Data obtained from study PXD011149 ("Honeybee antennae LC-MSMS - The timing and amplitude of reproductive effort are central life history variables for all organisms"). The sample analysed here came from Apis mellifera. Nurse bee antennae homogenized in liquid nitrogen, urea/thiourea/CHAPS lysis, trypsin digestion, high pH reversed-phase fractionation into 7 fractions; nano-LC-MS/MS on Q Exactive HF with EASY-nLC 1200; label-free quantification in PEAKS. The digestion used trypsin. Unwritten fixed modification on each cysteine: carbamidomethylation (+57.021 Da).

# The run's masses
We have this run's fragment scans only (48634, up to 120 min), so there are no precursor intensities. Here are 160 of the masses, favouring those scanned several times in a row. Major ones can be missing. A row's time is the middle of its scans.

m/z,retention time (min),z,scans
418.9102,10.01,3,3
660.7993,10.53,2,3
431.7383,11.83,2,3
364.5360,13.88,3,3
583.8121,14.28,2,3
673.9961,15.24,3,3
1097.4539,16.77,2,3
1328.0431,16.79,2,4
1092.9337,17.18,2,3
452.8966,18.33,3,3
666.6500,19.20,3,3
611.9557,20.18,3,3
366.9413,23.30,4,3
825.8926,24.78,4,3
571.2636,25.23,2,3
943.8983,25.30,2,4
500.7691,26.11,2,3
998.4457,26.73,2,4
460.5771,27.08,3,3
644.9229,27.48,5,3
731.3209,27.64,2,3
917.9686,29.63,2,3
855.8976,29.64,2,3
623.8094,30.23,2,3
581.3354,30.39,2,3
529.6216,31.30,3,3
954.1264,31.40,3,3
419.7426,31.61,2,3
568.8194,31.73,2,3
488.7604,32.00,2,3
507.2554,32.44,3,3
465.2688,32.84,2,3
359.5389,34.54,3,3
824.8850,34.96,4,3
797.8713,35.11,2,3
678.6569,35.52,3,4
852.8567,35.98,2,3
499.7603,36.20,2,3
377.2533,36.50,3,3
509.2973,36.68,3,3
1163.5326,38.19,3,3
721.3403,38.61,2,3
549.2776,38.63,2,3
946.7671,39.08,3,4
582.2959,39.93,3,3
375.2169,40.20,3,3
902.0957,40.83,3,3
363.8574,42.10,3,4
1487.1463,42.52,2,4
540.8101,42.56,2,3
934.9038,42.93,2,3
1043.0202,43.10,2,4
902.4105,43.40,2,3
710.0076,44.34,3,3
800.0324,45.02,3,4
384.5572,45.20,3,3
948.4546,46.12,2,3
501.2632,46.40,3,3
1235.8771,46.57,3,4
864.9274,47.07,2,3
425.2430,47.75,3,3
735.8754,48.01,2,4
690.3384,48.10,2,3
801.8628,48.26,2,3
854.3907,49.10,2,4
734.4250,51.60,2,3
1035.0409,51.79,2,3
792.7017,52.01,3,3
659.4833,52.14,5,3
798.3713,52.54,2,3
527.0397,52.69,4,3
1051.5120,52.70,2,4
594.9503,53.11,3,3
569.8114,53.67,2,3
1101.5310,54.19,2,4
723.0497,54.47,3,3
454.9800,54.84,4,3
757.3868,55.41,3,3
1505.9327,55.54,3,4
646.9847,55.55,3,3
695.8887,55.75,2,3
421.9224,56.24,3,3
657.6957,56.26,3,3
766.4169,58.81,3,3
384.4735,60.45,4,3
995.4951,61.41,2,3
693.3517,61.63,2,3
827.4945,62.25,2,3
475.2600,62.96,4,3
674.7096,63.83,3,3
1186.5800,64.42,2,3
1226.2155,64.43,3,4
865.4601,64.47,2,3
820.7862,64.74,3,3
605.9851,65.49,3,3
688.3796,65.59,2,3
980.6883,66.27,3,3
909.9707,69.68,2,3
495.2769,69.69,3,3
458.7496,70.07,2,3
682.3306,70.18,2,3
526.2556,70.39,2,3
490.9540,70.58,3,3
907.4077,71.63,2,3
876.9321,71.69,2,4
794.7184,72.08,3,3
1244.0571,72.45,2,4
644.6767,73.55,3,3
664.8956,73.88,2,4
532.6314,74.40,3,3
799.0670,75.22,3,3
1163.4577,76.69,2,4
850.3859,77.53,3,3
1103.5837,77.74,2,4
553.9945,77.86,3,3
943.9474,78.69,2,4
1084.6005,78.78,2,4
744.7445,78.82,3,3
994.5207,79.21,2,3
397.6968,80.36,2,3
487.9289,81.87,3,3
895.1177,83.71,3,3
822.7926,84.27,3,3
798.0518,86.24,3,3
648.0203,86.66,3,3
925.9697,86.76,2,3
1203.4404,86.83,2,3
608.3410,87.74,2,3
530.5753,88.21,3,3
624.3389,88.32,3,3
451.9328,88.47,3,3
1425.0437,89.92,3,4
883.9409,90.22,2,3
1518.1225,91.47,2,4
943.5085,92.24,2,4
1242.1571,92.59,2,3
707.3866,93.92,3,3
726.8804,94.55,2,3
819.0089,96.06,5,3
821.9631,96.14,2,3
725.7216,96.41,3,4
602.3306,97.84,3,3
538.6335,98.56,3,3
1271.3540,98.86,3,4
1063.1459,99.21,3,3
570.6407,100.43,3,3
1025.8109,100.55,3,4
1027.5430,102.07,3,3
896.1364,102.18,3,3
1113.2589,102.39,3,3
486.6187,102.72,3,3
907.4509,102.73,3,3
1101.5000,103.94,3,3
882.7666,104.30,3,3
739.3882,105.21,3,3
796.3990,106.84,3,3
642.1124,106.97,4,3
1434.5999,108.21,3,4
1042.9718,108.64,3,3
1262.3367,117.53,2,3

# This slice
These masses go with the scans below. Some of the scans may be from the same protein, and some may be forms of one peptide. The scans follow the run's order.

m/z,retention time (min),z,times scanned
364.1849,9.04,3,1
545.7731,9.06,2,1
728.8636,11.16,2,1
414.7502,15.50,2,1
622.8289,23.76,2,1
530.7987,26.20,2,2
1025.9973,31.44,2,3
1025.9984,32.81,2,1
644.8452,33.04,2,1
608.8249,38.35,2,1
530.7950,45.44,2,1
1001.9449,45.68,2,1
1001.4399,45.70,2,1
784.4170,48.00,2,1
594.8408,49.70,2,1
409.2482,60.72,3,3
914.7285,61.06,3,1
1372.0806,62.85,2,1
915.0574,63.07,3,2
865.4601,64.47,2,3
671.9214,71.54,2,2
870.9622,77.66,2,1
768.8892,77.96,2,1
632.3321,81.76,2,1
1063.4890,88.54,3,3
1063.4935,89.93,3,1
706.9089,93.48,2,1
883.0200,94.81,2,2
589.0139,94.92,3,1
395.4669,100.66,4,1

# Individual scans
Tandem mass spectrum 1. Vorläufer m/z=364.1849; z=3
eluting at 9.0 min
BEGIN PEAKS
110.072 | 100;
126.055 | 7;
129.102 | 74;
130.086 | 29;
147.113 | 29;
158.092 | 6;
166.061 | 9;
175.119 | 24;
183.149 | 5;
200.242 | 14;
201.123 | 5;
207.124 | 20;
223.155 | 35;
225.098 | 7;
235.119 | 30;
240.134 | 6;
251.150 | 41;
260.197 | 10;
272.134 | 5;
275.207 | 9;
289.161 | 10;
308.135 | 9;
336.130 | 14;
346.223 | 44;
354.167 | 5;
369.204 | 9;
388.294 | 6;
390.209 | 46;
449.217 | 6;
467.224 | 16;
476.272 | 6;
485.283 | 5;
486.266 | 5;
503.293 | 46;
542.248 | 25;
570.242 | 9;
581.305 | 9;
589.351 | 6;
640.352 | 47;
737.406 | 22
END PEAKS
Sequence: ESHPHLTNR [near certain, 99%]
Source protein: Pyruvate carboxylase (412876, A0A7M7H120)
What each peak is: 175.119: y1; 289.161: y2; 390.209: y3; 503.293: y4; 640.352: y5; 737.406: y6; 369.204: y6++; 158.092: y1-NH3; 272.134: y2-NH3; 485.283: y4-H2O; 486.266: y4-NH3; 336.130: b3-H2O; 570.242: b5-H2O; 207.124: int HP-CO; 223.155: int HL-CO; 225.098: int SH; 235.119: int HP; 251.150: int HL; 110.072: immonium H

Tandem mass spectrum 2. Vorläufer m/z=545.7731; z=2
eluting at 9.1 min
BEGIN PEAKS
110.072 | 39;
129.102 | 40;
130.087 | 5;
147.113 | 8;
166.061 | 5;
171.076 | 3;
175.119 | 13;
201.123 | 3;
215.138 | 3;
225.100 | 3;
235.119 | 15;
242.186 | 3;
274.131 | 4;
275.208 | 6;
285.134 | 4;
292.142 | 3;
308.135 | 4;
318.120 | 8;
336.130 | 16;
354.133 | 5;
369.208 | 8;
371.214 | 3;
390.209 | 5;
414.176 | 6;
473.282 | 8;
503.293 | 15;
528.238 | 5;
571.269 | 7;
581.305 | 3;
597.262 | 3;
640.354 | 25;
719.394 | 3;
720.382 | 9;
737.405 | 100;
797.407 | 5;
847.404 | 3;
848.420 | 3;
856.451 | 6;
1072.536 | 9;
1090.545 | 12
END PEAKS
Same neutral mass as scan 1, at another charge and at about the same time. Recurring here: that scan's y1, y3, y4, y5, y6 and y6++.
Sequence: ESHPHLTNR [near certain, 99%]
Source protein: Pyruvate carboxylase (412876, A0A7M7H120)
What each peak is: 175.119: y1; 390.209: y3; 503.293: y4; 640.354: y5; 737.405: y6; 369.208: y6++; 719.394: y6-H2O; 720.382: y6-NH3; 856.451: y7-H2O; 336.130: b3-H2O; 1090.545: parent; 215.138: int LT; 225.100: int SH; 235.119: int HP; 110.072: immonium H

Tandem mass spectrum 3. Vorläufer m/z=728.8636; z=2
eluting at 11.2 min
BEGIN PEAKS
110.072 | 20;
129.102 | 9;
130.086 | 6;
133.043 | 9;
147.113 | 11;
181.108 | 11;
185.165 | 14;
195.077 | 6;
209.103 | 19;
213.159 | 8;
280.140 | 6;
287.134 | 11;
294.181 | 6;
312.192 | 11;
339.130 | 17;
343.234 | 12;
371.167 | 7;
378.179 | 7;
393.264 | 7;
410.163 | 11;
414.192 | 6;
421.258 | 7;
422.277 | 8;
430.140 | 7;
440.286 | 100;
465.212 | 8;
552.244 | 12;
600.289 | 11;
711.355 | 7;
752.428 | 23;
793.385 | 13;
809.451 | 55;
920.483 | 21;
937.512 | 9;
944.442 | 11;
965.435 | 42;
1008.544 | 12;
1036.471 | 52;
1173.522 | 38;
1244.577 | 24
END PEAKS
Sequence: VIAHAGDLQSSCAK [near certain, 99%]
Source protein: Pyruvate carboxylase (412876, A0A7M7H120)
What each peak is: 147.113: y1; 378.179: y3; 465.212: y4; 552.244: y5; 793.385: y7; 965.435: y9; 1036.471: y10; 1173.522: y11; 1244.577: y12; 213.159: b2; 421.258: b4; 129.102: y1-H2O; 130.086: y1-NH3; 185.165: a2; 393.264: a4; 280.140: int AHA; 110.072: immonium H; 133.043: immonium C(cam)

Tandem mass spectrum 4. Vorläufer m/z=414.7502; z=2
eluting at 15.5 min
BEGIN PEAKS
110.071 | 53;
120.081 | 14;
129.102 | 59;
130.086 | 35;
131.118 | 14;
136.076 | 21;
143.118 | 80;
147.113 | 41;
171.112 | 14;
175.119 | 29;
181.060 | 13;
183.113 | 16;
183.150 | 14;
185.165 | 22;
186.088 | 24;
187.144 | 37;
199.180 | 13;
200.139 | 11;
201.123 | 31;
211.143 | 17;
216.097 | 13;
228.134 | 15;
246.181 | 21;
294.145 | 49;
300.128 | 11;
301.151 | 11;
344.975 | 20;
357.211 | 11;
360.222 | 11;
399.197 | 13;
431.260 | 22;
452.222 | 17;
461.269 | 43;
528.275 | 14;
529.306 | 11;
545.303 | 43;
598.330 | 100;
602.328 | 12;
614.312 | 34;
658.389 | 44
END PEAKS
Sequence: GLINANVK [near certain, 99%]
Source protein: Cytochrome P450 9e2 (408453, A0A7M7LMV1)
What each peak is: 147.113: y1; 246.181: y2; 360.222: y3; 431.260: y4; 545.303: y5; 658.389: y6; 171.112: b2; 129.102: y1-H2O; 130.086: y1-NH3; 528.275: y5-NH3; 143.118: a2; 300.128: int NAN; 399.197: int NANV

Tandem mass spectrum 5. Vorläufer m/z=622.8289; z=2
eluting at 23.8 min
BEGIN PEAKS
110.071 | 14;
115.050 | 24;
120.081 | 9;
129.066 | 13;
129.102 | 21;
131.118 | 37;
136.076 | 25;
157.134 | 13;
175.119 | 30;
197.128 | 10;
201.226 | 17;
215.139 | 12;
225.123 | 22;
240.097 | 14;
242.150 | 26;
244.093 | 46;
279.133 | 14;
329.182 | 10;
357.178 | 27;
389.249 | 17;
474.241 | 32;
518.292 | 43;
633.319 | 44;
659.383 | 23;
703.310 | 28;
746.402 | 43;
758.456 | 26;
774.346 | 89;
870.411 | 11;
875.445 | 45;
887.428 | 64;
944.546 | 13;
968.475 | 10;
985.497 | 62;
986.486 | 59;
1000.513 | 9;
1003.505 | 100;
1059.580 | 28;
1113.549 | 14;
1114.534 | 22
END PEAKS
Sequence: LQQEIDETLR [near certain, 99%]
Source protein: Cytochrome P450 9e2 (408453, A0A7M7LMV1)
What each peak is: 175.119: y1; 389.249: y3; 518.292: y4; 633.319: y5; 746.402: y6; 875.445: y7; 1003.505: y8; 242.150: b2; 985.497: y8-H2O; 986.486: y8-NH3; 1113.549: y9-H2O; 1114.534: y9-NH3; 225.123: b2-NH3; 197.128: int TL-H2O; 215.139: int TL

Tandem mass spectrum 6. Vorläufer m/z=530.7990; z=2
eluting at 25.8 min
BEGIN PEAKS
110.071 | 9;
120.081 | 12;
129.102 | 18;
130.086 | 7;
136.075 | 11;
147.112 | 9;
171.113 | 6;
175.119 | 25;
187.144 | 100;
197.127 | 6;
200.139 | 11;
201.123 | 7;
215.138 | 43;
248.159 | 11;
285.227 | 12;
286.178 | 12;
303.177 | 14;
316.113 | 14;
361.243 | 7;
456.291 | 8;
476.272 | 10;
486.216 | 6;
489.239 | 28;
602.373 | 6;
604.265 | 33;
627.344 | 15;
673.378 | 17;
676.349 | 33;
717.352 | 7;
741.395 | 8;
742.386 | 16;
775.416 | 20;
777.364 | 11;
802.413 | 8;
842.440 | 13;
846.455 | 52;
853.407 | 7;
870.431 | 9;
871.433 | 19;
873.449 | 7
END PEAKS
Sequence: TLAVAEDLTK [near certain, 99%]
Source protein: Pyruvate carboxylase (412876, A0A7M7H120)
What each peak is: 147.112: y1; 248.159: y2; 361.243: y3; 476.272: y4; 676.349: y6; 775.416: y7; 846.455: y8; 215.138: b2; 286.178: b3; 129.102: y1-H2O; 130.086: y1-NH3; 197.127: b2-H2O; 187.144: a2; 171.113: int AV; 316.113: int AED

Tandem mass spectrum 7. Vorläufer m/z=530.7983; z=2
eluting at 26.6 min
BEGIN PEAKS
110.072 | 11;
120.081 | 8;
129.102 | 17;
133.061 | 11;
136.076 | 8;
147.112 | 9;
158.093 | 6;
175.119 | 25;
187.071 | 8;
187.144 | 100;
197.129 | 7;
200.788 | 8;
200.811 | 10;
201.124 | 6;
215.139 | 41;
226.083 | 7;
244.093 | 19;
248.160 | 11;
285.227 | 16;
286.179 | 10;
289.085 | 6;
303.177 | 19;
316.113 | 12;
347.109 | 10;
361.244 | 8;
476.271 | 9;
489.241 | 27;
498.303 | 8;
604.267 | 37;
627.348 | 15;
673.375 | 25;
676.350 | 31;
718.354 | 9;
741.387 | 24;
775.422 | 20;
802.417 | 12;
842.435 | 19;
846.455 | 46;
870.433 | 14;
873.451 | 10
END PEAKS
The same precursor as scan 6. Shared peaks include scan 6's b3, y1, y2, y3, y4, y6, y7 and y8.
Sequence: TLAVAEDLTK [near certain, 99%]
Source protein: Pyruvate carboxylase (412876, A0A7M7H120)
What each peak is: 147.112: y1; 248.160: y2; 361.244: y3; 476.271: y4; 676.350: y6; 775.422: y7; 846.455: y8; 215.139: b2; 286.179: b3; 129.102: y1-H2O; 197.129: b2-H2O; 187.144: a2; 316.113: int AED

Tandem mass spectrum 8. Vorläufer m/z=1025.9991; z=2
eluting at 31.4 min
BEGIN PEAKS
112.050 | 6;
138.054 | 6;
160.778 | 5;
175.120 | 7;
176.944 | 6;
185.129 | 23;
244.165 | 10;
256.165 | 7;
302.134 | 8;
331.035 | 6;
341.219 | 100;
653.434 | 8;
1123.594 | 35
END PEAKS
Sequence: LAAAEENNDPDATGVLEPPK [very likely, 90%]
Source protein: Pyruvate carboxylase (412876, A0A7M7H120)
What each peak is: 244.165: y2; 341.219: y3; 1123.594: y11; 185.129: b2; 256.165: b3

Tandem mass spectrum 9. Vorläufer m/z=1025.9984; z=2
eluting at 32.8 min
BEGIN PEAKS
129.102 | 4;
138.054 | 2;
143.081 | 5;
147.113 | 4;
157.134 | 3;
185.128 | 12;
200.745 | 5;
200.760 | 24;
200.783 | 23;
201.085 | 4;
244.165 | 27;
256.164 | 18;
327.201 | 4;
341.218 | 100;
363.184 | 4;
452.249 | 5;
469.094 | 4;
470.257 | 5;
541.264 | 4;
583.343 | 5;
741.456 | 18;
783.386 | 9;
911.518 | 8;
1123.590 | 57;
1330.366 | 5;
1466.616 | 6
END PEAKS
The same precursor as scan 8. The peaks in common include that scan's b2, b3, y2, y3 and y11.
Sequence: LAAAEENNDPDATGVLEPPK [near certain, 99%]
Source protein: Pyruvate carboxylase (412876, A0A7M7H120)
What each peak is: 147.113: y1; 244.165: y2; 341.218: y3; 470.257: y4; 583.343: y5; 911.518: y9; 1123.590: y11; 185.128: b2; 256.164: b3; 327.201: b4; 129.102: y1-H2O; 452.249: y4-H2O; 157.134: a2; 143.081: int AA; 201.085: int AE; 541.264: int PDATGV

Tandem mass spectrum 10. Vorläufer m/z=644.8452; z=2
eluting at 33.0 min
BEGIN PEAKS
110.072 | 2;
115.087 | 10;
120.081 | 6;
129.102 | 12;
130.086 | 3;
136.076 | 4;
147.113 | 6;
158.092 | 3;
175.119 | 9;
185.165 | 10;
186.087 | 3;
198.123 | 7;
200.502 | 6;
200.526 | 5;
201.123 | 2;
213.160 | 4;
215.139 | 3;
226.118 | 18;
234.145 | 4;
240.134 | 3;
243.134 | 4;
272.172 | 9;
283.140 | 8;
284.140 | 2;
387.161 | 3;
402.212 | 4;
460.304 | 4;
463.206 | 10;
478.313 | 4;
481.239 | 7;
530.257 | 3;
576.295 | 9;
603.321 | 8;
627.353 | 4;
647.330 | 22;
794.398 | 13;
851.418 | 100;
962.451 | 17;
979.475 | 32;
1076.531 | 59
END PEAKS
Sequence: IVPQGFAIQCR [near certain, 99%]
Source protein: Pyruvate carboxylase (412876, A0A7M7H120)
What each peak is: 175.119: y1; 463.206: y3; 576.295: y4; 647.330: y5; 794.398: y6; 851.418: y7; 979.475: y8; 1076.531: y9; 213.160: b2; 158.092: y1-NH3; 962.451: y8-NH3; 530.257: y9-NH3++; 185.165: a2; 186.087: int QG; 198.123: int PQ-CO; 226.118: int PQ; 283.140: int PQG; 120.081: immonium F

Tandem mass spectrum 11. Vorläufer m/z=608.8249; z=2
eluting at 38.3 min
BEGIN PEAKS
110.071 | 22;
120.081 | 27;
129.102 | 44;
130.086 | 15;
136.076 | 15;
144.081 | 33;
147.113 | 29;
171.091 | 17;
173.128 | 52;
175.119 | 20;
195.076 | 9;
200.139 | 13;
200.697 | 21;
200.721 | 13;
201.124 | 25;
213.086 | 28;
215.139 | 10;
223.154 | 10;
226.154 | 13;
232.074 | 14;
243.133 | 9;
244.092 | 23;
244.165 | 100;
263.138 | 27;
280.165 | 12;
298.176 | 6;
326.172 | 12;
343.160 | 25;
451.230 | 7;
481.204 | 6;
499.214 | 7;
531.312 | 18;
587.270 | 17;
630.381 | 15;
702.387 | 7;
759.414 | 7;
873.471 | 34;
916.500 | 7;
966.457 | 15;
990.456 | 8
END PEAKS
Sequence: (+42.01)-TSINEVSSIPK [near certain, 99%]
Source protein: Cell cycle control protein 50A isoform X1 (411573, A0A7M7GX63)
What each peak is: 147.113: y1; 244.165: y2; 531.312: y5; 630.381: y6; 759.414: y7; 873.471: y8; 587.270: b5; 129.102: y1-H2O; 130.086: y1-NH3; 226.154: y2-H2O; 213.086: b2-H2O; 326.172: b3-H2O; 280.165: int SIP-H2O; 298.176: int SIP; 343.160: int NEV

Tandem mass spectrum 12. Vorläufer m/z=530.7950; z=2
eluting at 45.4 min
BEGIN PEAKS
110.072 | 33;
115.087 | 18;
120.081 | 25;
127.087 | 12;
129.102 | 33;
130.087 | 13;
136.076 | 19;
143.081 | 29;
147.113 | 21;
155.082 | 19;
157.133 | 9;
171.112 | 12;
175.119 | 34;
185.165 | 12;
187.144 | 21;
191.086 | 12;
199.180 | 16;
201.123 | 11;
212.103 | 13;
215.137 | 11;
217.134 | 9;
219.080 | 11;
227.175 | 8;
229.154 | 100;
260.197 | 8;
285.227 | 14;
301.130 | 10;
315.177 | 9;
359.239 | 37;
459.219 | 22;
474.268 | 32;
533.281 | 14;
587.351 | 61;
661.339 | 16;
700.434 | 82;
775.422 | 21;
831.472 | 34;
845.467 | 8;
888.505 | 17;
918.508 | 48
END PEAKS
Sequence: AASMLIDAIR [near certain, 99%]
Source protein: Pyruvate carboxylase (412876, A0A7M7H120)
What each peak is: 175.119: y1; 359.239: y3; 474.268: y4; 587.351: y5; 700.434: y6; 831.472: y7; 918.508: y8; 143.081: b2; 212.103: b3-H2O; 115.087: a2; 191.086: int SM-CO; 199.180: int LI-CO; 219.080: int SM; 227.175: int LI

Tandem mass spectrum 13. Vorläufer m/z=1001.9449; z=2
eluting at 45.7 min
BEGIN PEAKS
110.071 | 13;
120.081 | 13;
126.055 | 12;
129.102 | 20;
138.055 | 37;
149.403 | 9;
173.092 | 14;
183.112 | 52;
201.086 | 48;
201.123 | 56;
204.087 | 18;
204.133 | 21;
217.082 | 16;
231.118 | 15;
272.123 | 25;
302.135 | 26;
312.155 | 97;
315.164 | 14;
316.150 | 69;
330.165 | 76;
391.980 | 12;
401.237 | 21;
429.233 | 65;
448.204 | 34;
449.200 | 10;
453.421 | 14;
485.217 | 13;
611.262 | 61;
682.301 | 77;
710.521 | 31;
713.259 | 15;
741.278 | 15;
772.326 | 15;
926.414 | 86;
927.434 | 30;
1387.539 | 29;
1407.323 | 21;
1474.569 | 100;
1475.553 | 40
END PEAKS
Sequence: LSEVVSGDCEPFAYDEGK with an M+1 precursor [near certain, 99%]
Source protein: Cell cycle control protein 50A isoform X1 (411573, A0A7M7GX63)
What each peak is: 204.133: y2; 448.204: y4; 611.262: y5; 682.301: y6; 926.414: y8; 1387.539: y12; 1474.569: y13; 201.123: b2; 330.165: b3; 429.233: b4; 129.102: y1-H2O; 315.164: y3-H2O; 316.150: y3-NH3; 183.112: b2-H2O; 312.155: b3-H2O; 401.237: a4; 217.082: int SE; 120.081: immonium F

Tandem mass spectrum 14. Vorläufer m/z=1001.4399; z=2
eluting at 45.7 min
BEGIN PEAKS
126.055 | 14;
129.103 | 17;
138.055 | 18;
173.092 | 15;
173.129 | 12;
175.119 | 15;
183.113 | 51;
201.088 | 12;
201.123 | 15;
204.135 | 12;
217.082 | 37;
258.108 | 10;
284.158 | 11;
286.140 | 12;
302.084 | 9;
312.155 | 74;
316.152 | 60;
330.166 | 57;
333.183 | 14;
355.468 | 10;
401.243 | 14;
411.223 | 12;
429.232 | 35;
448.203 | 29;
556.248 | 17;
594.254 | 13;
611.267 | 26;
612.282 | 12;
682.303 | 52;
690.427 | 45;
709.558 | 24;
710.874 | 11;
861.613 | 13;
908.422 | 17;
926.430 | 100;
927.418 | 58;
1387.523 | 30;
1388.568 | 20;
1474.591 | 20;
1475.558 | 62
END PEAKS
Sequence: LSEVVSGDCEPFAYDEGK [near certain, 99%]
Source protein: Cell cycle control protein 50A isoform X1 (411573, A0A7M7GX63)
What each peak is: 204.135: y2; 333.183: y3; 448.203: y4; 611.267: y5; 682.303: y6; 926.430: y8; 1474.591: y13; 201.123: b2; 330.166: b3; 429.232: b4; 129.103: y1-H2O; 316.152: y3-NH3; 908.422: y8-H2O; 183.113: b2-H2O; 312.155: b3-H2O; 411.223: b4-H2O; 173.129: a2; 217.082: int SE; 594.254: int PFAYD

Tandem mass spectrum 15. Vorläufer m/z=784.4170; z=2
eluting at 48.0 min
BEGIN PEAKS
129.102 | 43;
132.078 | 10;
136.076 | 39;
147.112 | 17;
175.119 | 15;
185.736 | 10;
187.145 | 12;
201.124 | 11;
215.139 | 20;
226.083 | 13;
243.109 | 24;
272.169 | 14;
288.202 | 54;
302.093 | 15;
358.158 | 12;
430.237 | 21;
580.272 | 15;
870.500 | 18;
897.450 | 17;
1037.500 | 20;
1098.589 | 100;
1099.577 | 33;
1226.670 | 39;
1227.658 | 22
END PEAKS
Sequence: NQVGAPMPGTVIDIR [very likely, 90%]
Source protein: Pyruvate carboxylase (412876, A0A7M7H120)
What each peak is: 175.119: y1; 288.202: y2; 870.500: y8; 1098.589: y10; 1226.670: y12; 243.109: b2; 226.083: b2-NH3; 201.124: int TV

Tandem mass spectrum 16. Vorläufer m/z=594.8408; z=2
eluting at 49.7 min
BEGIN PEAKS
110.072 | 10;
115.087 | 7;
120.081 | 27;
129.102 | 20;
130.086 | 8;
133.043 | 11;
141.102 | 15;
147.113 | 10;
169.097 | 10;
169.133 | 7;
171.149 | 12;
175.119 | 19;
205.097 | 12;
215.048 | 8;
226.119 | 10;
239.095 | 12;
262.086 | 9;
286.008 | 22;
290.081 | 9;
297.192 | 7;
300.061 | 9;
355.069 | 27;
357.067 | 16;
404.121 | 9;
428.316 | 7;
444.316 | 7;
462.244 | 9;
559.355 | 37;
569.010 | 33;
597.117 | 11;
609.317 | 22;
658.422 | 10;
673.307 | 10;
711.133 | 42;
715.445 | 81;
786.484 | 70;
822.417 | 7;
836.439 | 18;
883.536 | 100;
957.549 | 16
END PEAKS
Sequence: FGTPAGVSALIR [near certain, 99%]
Source protein: Innexin (551165, A0A7M7MWB3)
What each peak is: 175.119: y1; 559.355: y5; 658.422: y6; 715.445: y7; 786.484: y8; 883.536: y9; 205.097: b2; 141.102: int PA-CO; 169.097: int PA; 226.119: int PAG; 120.081: immonium F

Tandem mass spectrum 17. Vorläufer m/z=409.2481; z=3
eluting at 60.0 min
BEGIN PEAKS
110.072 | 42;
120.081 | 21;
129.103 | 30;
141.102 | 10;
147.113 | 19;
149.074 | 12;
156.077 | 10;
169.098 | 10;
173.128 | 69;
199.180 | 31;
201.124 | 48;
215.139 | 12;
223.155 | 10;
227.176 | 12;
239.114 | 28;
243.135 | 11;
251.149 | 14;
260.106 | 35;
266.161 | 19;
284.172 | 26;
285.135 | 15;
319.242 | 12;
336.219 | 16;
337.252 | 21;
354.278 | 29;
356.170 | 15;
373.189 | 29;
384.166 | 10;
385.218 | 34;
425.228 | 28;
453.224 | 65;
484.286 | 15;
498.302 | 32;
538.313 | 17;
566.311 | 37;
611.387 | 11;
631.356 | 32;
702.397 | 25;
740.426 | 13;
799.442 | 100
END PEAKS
Sequence: ISLIPAFHISK [near certain, 99%]
Source protein: Prisilkin-39 isoform X1 (LOC552190, A0A7M7GV23)
What each peak is: 147.113: y1; 484.286: y4; 631.356: y5; 702.397: y6; 799.442: y7; 201.124: b2; 129.103: y1-H2O; 173.128: a2; 356.170: int AFH; 453.224: int PAFH; 566.311: int PAFHI; 110.072: immonium H; 120.081: immonium F
Probable second peptide in the scan: MQLLEIITHK, 3+, precursor 409.24. Ions: 260.106: b2; 284.172: y2; 373.189: b3; 385.218: y3; 498.302: y4; 611.387: y5; 740.426: y6

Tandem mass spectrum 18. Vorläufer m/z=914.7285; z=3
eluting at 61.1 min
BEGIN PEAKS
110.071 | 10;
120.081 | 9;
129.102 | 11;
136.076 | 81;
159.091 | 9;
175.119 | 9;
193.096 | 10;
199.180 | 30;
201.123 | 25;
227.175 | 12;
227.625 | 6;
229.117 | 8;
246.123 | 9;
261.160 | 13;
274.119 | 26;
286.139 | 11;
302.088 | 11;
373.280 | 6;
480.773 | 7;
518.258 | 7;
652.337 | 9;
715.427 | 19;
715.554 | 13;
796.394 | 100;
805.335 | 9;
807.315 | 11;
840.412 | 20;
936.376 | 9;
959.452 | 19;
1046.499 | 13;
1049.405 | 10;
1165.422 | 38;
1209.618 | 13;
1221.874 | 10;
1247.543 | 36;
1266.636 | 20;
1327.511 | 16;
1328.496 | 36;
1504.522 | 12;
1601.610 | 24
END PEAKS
Sequence: DIGYNGYGTGYNGYGGSSYGSSYNLR [very likely, 90%]
Source protein: Prisilkin-39 isoform X1 (LOC552190, A0A7M7GV23)
What each peak is: 175.119: y1; 652.337: y5; 796.394: y7; 959.452: y8; 1046.499: y9; 1247.543: y12; 229.117: b2; 286.139: b3; 201.123: a2; 136.076: immonium Y

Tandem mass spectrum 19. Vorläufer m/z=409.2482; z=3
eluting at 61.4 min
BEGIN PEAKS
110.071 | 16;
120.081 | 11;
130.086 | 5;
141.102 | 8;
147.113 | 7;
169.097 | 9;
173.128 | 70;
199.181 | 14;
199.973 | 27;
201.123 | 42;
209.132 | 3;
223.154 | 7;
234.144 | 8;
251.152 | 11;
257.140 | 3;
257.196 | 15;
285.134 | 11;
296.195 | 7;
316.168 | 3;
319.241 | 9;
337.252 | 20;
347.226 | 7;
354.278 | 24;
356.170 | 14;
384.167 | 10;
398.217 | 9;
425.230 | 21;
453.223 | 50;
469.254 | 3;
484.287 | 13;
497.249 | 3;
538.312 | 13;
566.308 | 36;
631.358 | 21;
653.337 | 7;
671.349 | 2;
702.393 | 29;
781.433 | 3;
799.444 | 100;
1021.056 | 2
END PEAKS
Same precursor as scan 17. Shared peaks include scan 17's b2, y1, y4, y5, y6 and y7.
Sequence: ISLIPAFHISK [near certain, 99%]
Source protein: Prisilkin-39 isoform X1 (LOC552190, A0A7M7GV23)
What each peak is: 147.113: y1; 234.144: y2; 347.226: y3; 484.287: y4; 631.358: y5; 702.393: y6; 799.444: y7; 201.123: b2; 130.086: y1-NH3; 781.433: y7-H2O; 296.195: b3-H2O; 173.128: a2; 141.102: int PA-CO; 169.097: int PA; 223.154: int HI-CO; 251.152: int HI; 257.140: int FH-CO; 285.134: int FH; 316.168: int PAF; 356.170: int AFH; 398.217: int FHI; 453.223: int PAFH; 469.254: int AFHI; 566.308: int PAFHI; 653.337: int PAFHIS; 110.071: immonium H; 120.081: immonium F

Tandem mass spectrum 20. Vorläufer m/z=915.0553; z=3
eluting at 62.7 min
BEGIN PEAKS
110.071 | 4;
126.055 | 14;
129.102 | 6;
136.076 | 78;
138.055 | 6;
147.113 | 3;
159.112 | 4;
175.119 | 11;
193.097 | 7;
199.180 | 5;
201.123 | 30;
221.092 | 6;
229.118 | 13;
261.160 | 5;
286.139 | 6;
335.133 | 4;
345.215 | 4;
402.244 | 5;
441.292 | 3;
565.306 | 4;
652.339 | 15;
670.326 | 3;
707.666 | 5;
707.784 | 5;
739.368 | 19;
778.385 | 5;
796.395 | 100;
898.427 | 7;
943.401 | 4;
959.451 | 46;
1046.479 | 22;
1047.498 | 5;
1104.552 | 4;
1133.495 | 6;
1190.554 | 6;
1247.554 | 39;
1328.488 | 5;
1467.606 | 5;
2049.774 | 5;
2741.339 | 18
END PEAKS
Sequence: DIGYN(+0.98)GYGTGYNGYGGSSYGSSYNLR [toss-up, 45%] or DIGYNGYGTGYN(+0.98)GYGGSSYGSSYNLR [toss-up, 40%]
Source protein: Prisilkin-39 isoform X1 (LOC552190, A0A7M7GV23)
What each peak is, taking the likeliest candidate: 175.119: y1; 402.244: y3; 565.306: y4; 652.339: y5; 739.368: y6; 796.395: y7; 959.451: y8; 1046.479: y9; 1190.554: y11; 1247.554: y12; 229.118: b2; 286.139: b3; 778.385: y7-H2O; 943.401: y18-NH3++; 201.123: a2; 193.097: int GY-CO; 221.092: int GY; 335.133: int GYN; 136.076: immonium Y

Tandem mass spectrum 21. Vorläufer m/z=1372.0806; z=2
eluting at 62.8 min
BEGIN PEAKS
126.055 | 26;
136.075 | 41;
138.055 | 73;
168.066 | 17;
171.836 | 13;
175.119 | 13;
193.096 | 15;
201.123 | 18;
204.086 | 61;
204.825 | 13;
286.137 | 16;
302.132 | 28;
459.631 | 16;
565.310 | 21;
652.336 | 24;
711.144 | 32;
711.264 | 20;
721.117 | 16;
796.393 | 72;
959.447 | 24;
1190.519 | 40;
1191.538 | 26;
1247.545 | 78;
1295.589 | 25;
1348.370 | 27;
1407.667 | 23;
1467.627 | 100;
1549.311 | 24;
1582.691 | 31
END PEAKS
Compared with scan 18, the neutral mass is about 0.98 Da heavier. Recurring here: scan 18's b3, y1, y5, y7, y8 and y12.
Sequence: DIGYNGYGTGYN(+0.98)GYGGSSYGSSYNLR [likely, 75%] or DIGYN(+0.98)GYGTGYNGYGGSSYGSSYNLR [long shot, 15%]
Source protein: Prisilkin-39 isoform X1 (LOC552190, A0A7M7GV23)
What each peak is, taking the likeliest candidate: 175.119: y1; 565.310: y4; 652.336: y5; 796.393: y7; 959.447: y8; 1190.519: y11; 1247.545: y12; 1467.627: y14; 1582.691: y15; 286.137: b3; 201.123: a2; 136.075: immonium Y

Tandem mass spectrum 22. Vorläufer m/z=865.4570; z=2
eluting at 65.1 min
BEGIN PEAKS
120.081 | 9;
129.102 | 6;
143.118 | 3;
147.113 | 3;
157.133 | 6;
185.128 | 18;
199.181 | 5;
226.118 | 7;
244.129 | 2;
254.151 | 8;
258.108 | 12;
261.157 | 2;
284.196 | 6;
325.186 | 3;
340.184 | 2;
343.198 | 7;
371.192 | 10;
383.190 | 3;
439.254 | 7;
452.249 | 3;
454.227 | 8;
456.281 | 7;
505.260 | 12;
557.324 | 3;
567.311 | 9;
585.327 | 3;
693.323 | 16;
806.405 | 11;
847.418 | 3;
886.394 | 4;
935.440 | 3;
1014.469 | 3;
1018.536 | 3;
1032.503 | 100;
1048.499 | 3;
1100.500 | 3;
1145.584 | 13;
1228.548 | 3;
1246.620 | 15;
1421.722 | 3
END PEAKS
Sequence: IAEGITLPELGMTQEK [near certain, 99%]
Source protein: Pyruvate carboxylase (412876, A0A7M7H120)
What each peak is: 147.113: y1; 505.260: y4; 693.323: y6; 806.405: y7; 935.440: y8; 1032.503: y9; 1145.584: y10; 1246.620: y11; 185.128: b2; 371.192: b4; 585.327: b6; 129.102: y1-H2O; 567.311: b6-H2O; 157.133: a2; 343.198: a4; 258.108: int QE; 340.184: int LPE

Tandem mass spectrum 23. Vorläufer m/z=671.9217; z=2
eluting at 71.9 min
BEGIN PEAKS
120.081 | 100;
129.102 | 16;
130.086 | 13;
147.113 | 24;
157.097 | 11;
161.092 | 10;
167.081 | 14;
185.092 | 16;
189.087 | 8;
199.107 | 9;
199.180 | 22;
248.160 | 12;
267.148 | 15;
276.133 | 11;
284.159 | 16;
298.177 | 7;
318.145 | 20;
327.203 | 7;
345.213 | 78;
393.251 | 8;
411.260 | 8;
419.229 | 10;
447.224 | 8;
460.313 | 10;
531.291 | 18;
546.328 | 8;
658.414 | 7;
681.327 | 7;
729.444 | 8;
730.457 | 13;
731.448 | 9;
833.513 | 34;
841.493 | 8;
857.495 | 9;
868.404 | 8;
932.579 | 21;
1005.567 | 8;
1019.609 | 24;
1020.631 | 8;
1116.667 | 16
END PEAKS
Sequence: IIPSVYPISIIK [near certain, 99%]
Source protein: long-chain-fatty-acid--CoA ligase (LOC552113, A0A7M7MVC2)
What each peak is: 147.113: y1; 460.313: y4; 833.513: y7; 932.579: y8; 1019.609: y9; 1116.667: y10; 411.260: b4; 129.102: y1-H2O; 130.086: y1-NH3; 393.251: b4-H2O; 199.180: a2; 284.159: int PSV; 298.177: int IPS; 447.224: int PSVY

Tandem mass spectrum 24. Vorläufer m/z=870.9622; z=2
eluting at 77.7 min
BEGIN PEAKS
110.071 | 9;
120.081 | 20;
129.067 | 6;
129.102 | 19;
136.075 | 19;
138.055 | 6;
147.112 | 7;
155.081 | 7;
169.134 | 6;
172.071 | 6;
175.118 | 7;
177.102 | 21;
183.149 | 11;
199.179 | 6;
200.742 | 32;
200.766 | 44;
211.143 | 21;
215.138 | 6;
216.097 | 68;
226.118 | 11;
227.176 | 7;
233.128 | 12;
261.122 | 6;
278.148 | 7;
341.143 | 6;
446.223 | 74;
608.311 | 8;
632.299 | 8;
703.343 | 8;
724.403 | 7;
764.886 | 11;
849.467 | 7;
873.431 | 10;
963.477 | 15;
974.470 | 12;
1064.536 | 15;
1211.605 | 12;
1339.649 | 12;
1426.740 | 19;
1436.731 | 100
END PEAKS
Sequence: TNVPLLETGIAWPSDK [very likely, 90%]
Source protein: Cell cycle control protein 50A isoform X1 (411573, A0A7M7GX63)
What each peak is: 147.112: y1; 446.223: y4; 632.299: y5; 703.343: y6; 873.431: y8; 1426.740: y13; 216.097: b2; 129.102: y1-H2O

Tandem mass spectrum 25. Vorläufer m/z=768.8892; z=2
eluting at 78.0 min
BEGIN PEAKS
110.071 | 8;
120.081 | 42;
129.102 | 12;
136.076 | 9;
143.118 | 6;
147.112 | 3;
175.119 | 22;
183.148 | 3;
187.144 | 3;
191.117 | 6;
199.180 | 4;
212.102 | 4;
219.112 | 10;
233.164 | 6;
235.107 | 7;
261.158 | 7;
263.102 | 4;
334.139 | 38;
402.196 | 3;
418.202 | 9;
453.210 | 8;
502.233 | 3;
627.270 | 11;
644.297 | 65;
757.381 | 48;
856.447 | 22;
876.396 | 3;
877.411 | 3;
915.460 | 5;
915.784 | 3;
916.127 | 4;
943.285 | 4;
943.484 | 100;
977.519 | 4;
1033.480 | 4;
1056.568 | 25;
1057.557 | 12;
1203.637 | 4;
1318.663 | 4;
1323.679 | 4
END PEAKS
Sequence: FADFLSVLPENER [near certain, 99%]
Source protein: Cytochrome P450 9e2 (408453, A0A7M7LMV1)
What each peak is: 175.119: y1; 418.202: y3; 644.297: y5; 757.381: y6; 856.447: y7; 943.484: y8; 1056.568: y9; 1203.637: y10; 1318.663: y11; 219.112: b2; 334.139: b3; 627.270: y5-NH3; 191.117: a2; 233.164: int FL-CO; 235.107: int DF-CO; 261.158: int FL; 263.102: int DF; 120.081: immonium F

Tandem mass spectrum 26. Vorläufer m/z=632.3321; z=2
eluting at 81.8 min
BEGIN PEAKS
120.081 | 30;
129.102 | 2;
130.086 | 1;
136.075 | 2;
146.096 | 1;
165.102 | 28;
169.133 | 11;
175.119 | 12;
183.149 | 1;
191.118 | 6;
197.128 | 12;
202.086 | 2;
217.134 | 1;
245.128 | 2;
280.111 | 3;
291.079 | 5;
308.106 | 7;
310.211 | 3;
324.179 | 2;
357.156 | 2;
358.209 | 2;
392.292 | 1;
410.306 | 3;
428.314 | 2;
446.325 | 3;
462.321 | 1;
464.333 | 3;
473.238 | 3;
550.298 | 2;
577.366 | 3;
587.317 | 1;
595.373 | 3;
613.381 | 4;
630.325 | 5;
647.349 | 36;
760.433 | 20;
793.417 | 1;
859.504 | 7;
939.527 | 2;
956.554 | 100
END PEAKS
Sequence: FCPVLPFLDR [near certain, 99%]
Source protein: Cytochrome P450 9e2 (408453, A0A7M7LMV1)
What each peak is: 175.119: y1; 550.298: y4; 647.349: y5; 324.179: y5++; 760.433: y6; 859.504: y7; 956.554: y8; 308.106: b2; 630.325: y5-NH3; 939.527: y8-NH3; 280.111: a2; 169.133: int PV-CO; 197.128: int PV; 217.134: int PF-CO; 245.128: int PF; 310.211: int PVL; 357.156: int CPV; 358.209: int LPF; 473.238: int PFLD; 120.081: immonium F

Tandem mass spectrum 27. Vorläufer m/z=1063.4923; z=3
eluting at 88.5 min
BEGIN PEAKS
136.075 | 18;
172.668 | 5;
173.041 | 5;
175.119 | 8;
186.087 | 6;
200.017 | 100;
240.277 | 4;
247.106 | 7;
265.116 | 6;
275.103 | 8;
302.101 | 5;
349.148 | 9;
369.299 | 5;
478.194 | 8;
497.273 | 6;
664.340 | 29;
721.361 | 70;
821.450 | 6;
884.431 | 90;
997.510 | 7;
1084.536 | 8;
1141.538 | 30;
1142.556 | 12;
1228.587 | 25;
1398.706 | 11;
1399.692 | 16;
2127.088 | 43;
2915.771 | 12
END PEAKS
Sequence: EYGQPGGYGGSGPYGSYLGLSGSIYGPGTAYR [very likely, 90%]
Source protein: Prisilkin-39 isoform X1 (LOC552190, A0A7M7GV23)
What each peak is: 175.119: y1; 664.340: y6; 721.361: y7; 884.431: y8; 997.510: y9; 1084.536: y10; 1228.587: y12; 1398.706: y14; 478.194: b4; 275.103: b2-H2O; 265.116: a2; 186.087: int GQ; 349.148: int YGQ; 136.075: immonium Y

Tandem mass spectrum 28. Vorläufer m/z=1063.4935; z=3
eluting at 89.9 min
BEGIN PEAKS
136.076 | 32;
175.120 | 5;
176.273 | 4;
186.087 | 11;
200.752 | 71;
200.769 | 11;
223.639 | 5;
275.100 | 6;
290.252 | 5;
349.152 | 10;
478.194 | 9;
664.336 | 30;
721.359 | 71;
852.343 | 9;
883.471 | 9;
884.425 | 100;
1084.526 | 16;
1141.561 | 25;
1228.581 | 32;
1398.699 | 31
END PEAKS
Same precursor as scan 27. Recurring here: that scan's b4, y1, y6, y7, y8, y10, y12 and y14.
Sequence: EYGQPGGYGGSGPYGSYLGLSGSIYGPGTAYR [very likely, 90%]
Source protein: Prisilkin-39 isoform X1 (LOC552190, A0A7M7GV23)
What each peak is: 175.120: y1; 664.336: y6; 721.359: y7; 884.425: y8; 1084.526: y10; 1141.561: y11; 1228.581: y12; 1398.699: y14; 478.194: b4; 852.343: b8; 275.100: b2-H2O; 186.087: int GQ; 349.152: int YGQ; 136.076: immonium Y

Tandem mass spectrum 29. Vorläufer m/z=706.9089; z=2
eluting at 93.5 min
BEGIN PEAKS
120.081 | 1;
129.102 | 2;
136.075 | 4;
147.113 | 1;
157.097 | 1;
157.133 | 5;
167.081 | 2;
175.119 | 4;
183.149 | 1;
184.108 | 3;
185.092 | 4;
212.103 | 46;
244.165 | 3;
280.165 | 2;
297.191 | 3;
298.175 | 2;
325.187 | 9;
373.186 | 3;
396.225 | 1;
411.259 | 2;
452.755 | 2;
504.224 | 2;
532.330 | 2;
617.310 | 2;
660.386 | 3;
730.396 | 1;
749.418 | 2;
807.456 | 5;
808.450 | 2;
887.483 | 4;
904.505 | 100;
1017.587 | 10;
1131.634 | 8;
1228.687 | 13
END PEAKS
Sequence: AIPNIPFQMLLR [near certain, 99%]
Source protein: Pyruvate carboxylase (412876, A0A7M7H120)
What each peak is: 175.119: y1; 532.330: y4; 660.386: y5; 807.456: y6; 904.505: y7; 452.755: y7++; 1017.587: y8; 1131.634: y9; 1228.687: y10; 396.225: b4; 887.483: y7-NH3; 157.133: a2; 184.108: int PN-CO; 212.103: int PN; 325.187: int IPN; 373.186: int PFQ; 504.224: int PFQM; 617.310: int PFQML; 730.396: int PFQMLL; 120.081: immonium F

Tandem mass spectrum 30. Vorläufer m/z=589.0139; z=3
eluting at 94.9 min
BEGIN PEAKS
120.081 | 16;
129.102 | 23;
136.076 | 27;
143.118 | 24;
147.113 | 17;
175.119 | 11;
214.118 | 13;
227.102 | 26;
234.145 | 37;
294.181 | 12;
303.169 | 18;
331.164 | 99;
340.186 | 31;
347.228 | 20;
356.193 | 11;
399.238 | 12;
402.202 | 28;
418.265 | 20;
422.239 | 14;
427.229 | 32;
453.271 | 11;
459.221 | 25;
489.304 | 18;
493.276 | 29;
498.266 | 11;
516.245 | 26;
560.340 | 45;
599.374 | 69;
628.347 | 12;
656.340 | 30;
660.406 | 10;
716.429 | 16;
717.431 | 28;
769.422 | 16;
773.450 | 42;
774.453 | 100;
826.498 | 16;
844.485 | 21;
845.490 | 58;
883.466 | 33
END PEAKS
Sequence: GLPPVQAYLNIPEIIK [toss-up, 60%] or anything else [toss-up, 40%]
Source protein: Pyruvate carboxylase (412876, A0A7M7H120), if the peptide is right
What each peak is: 147.113: y1; 599.374: y5; 826.498: y7; 129.102: y1-H2O; 845.490: y15-H2O++; 143.118: a2; 136.076: immonium Y

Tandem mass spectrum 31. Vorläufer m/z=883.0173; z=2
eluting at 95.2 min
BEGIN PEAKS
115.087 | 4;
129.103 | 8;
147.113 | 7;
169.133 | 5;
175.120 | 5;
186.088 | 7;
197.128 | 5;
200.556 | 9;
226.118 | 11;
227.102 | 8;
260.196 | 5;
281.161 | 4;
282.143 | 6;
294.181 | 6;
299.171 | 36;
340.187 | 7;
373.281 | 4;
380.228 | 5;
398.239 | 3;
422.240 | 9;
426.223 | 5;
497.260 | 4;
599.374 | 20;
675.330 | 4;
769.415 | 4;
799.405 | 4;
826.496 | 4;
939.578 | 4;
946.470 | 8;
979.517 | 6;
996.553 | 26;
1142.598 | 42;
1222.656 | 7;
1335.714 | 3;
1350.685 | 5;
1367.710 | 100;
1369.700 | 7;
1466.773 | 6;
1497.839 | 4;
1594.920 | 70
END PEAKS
Sequence: GLPPVQAYLNIPEIIK [near certain, 99%]
Source protein: Pyruvate carboxylase (412876, A0A7M7H120)
What each peak is: 147.113: y1; 260.196: y2; 373.281: y3; 599.374: y5; 826.496: y7; 939.578: y8; 1497.839: y13; 1594.920: y14; 129.103: y1-H2O; 294.181: int PPV; 340.187: int IPE; 422.240: int PPVQ
Probable second peptide in the scan: QGLVPQPVFSFYLNR, 2+, precursor 882.98. Ions: 175.120: y1; 186.088: b2; 299.171: b3; 398.239: b4; 799.405: y6; 946.470: y7; 1142.598: y9; 1367.710: y11; 1466.773: y12

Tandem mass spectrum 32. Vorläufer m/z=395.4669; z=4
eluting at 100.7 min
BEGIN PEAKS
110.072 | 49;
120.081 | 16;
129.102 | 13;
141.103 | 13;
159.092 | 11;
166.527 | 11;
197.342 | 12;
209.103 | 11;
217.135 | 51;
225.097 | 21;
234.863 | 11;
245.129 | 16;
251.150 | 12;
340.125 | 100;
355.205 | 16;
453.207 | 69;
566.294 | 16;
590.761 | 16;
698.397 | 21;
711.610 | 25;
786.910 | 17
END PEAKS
Sequence: SHDLLMIAPFVAHK [very likely, 90%]
Source protein: Pyruvate carboxylase (412876, A0A7M7H120)
What each peak is: 355.205: y3; 698.397: y6; 225.097: b2; 340.125: b3; 453.207: b4; 566.294: b5; 129.102: y1-H2O; 209.103: int AH; 217.135: int PF-CO; 245.129: int PF; 110.072: immonium H; 120.081: immonium F

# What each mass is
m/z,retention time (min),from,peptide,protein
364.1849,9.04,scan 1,ESHPHLTNR,Pyruvate carboxylase (A0A7M7H120)
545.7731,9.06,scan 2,ESHPHLTNR,Pyruvate carboxylase (A0A7M7H120)
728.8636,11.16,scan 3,VIAHAGDLQSSCAK,Pyruvate carboxylase (A0A7M7H120)
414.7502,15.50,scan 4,GLINANVK,Cytochrome P450 9e2 (A0A7M7LMV1)
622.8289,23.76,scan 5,LQQEIDETLR,Cytochrome P450 9e2 (A0A7M7LMV1)
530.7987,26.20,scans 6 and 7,TLAVAEDLTK,Pyruvate carboxylase (A0A7M7H120)
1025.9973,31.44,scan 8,LAAAEENNDPDATGVLEPPK,Pyruvate carboxylase (A0A7M7H120)
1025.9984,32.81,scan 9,LAAAEENNDPDATGVLEPPK,Pyruvate carboxylase (A0A7M7H120)
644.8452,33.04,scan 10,IVPQGFAIQCR,Pyruvate carboxylase (A0A7M7H120)
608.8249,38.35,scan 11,(+42.01)-TSINEVSSIPK,Cell cycle control protein 50A isoform X1 (A0A7M7GX63)
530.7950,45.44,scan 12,AASMLIDAIR,Pyruvate carboxylase (A0A7M7H120)
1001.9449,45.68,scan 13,LSEVVSGDCEPFAYDEGK with an M+1 precursor,Cell cycle control protein 50A isoform X1 (A0A7M7GX63)
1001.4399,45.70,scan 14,LSEVVSGDCEPFAYDEGK,Cell cycle control protein 50A isoform X1 (A0A7M7GX63)
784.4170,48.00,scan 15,NQVGAPMPGTVIDIR,Pyruvate carboxylase (A0A7M7H120)
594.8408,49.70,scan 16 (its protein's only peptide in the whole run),FGTPAGVSALIR,Innexin (A0A7M7MWB3) (rests on one peptide)
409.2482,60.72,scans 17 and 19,ISLIPAFHISK,Prisilkin-39 isoform X1 (A0A7M7GV23)
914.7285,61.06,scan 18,DIGYNGYGTGYNGYGGSSYGSSYNLR,Prisilkin-39 isoform X1 (A0A7M7GV23)
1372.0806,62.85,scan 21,DIGYNGYGTGYN(+0.98)GYGGSSYGSSYNLR (uncertain),Prisilkin-39 isoform X1 (A0A7M7GV23)
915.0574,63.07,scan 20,DIGYN(+0.98)GYGTGYNGYGGSSYGSSYNLR (uncertain),Prisilkin-39 isoform X1 (A0A7M7GV23)
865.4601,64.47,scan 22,IAEGITLPELGMTQEK,Pyruvate carboxylase (A0A7M7H120)
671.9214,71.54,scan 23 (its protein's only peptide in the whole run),IIPSVYPISIIK,long-chain-fatty-acid--CoA ligase (A0A7M7MVC2) (rests on one peptide)
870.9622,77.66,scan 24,TNVPLLETGIAWPSDK,Cell cycle control protein 50A isoform X1 (A0A7M7GX63)
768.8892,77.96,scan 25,FADFLSVLPENER,Cytochrome P450 9e2 (A0A7M7LMV1)
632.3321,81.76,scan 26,FCPVLPFLDR,Cytochrome P450 9e2 (A0A7M7LMV1)
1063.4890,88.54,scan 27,EYGQPGGYGGSGPYGSYLGLSGSIYGPGTAYR,Prisilkin-39 isoform X1 (A0A7M7GV23)
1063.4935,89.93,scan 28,EYGQPGGYGGSGPYGSYLGLSGSIYGPGTAYR,Prisilkin-39 isoform X1 (A0A7M7GV23)
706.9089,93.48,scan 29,AIPNIPFQMLLR,Pyruvate carboxylase (A0A7M7H120)
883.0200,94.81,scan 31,GLPPVQAYLNIPEIIK,Pyruvate carboxylase (A0A7M7H120)
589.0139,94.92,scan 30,GLPPVQAYLNIPEIIK (uncertain),"Pyruvate carboxylase (A0A7M7H120), if the peptide is right"
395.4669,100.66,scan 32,SHDLLMIAPFVAHK,Pyruvate carboxylase (A0A7M7H120)

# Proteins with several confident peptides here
- Scans 1, 2, 3, 6, 7, 8, 9, 10, 12, 15, 22, 29, 31 and 32: 11 peptides of Pyruvate carboxylase (412876, A0A7M7H120). These scans cover residues 88-103, 350-376, 428-441, 538-557, 602-615, 651-662, 769-778, 1014-1022, 1079-1088 and 1128-1142 of its 1196 residues. Scan 30 may belong here too.
- Scans 4, 5, 25 and 26: 4 peptides of Cytochrome P450 9e2 (408453, A0A7M7LMV1). These scans cover residues 158-170, 332-341, 368-377 and 489-496 of its 517 residues.
- Scans 11, 13, 14 and 24: 3 peptides of Cell cycle control protein 50A isoform X1 (411573, A0A7M7GX63). These scans cover residues 2-12, 145-162 and 188-203 of its 361 residues.
- Scans 17, 18, 19, 20, 21, 27 and 28: 3 peptides of Prisilkin-39 isoform X1 (LOC552190, A0A7M7GV23). These scans cover residues 54-96 and 195-220 of its 247 residues.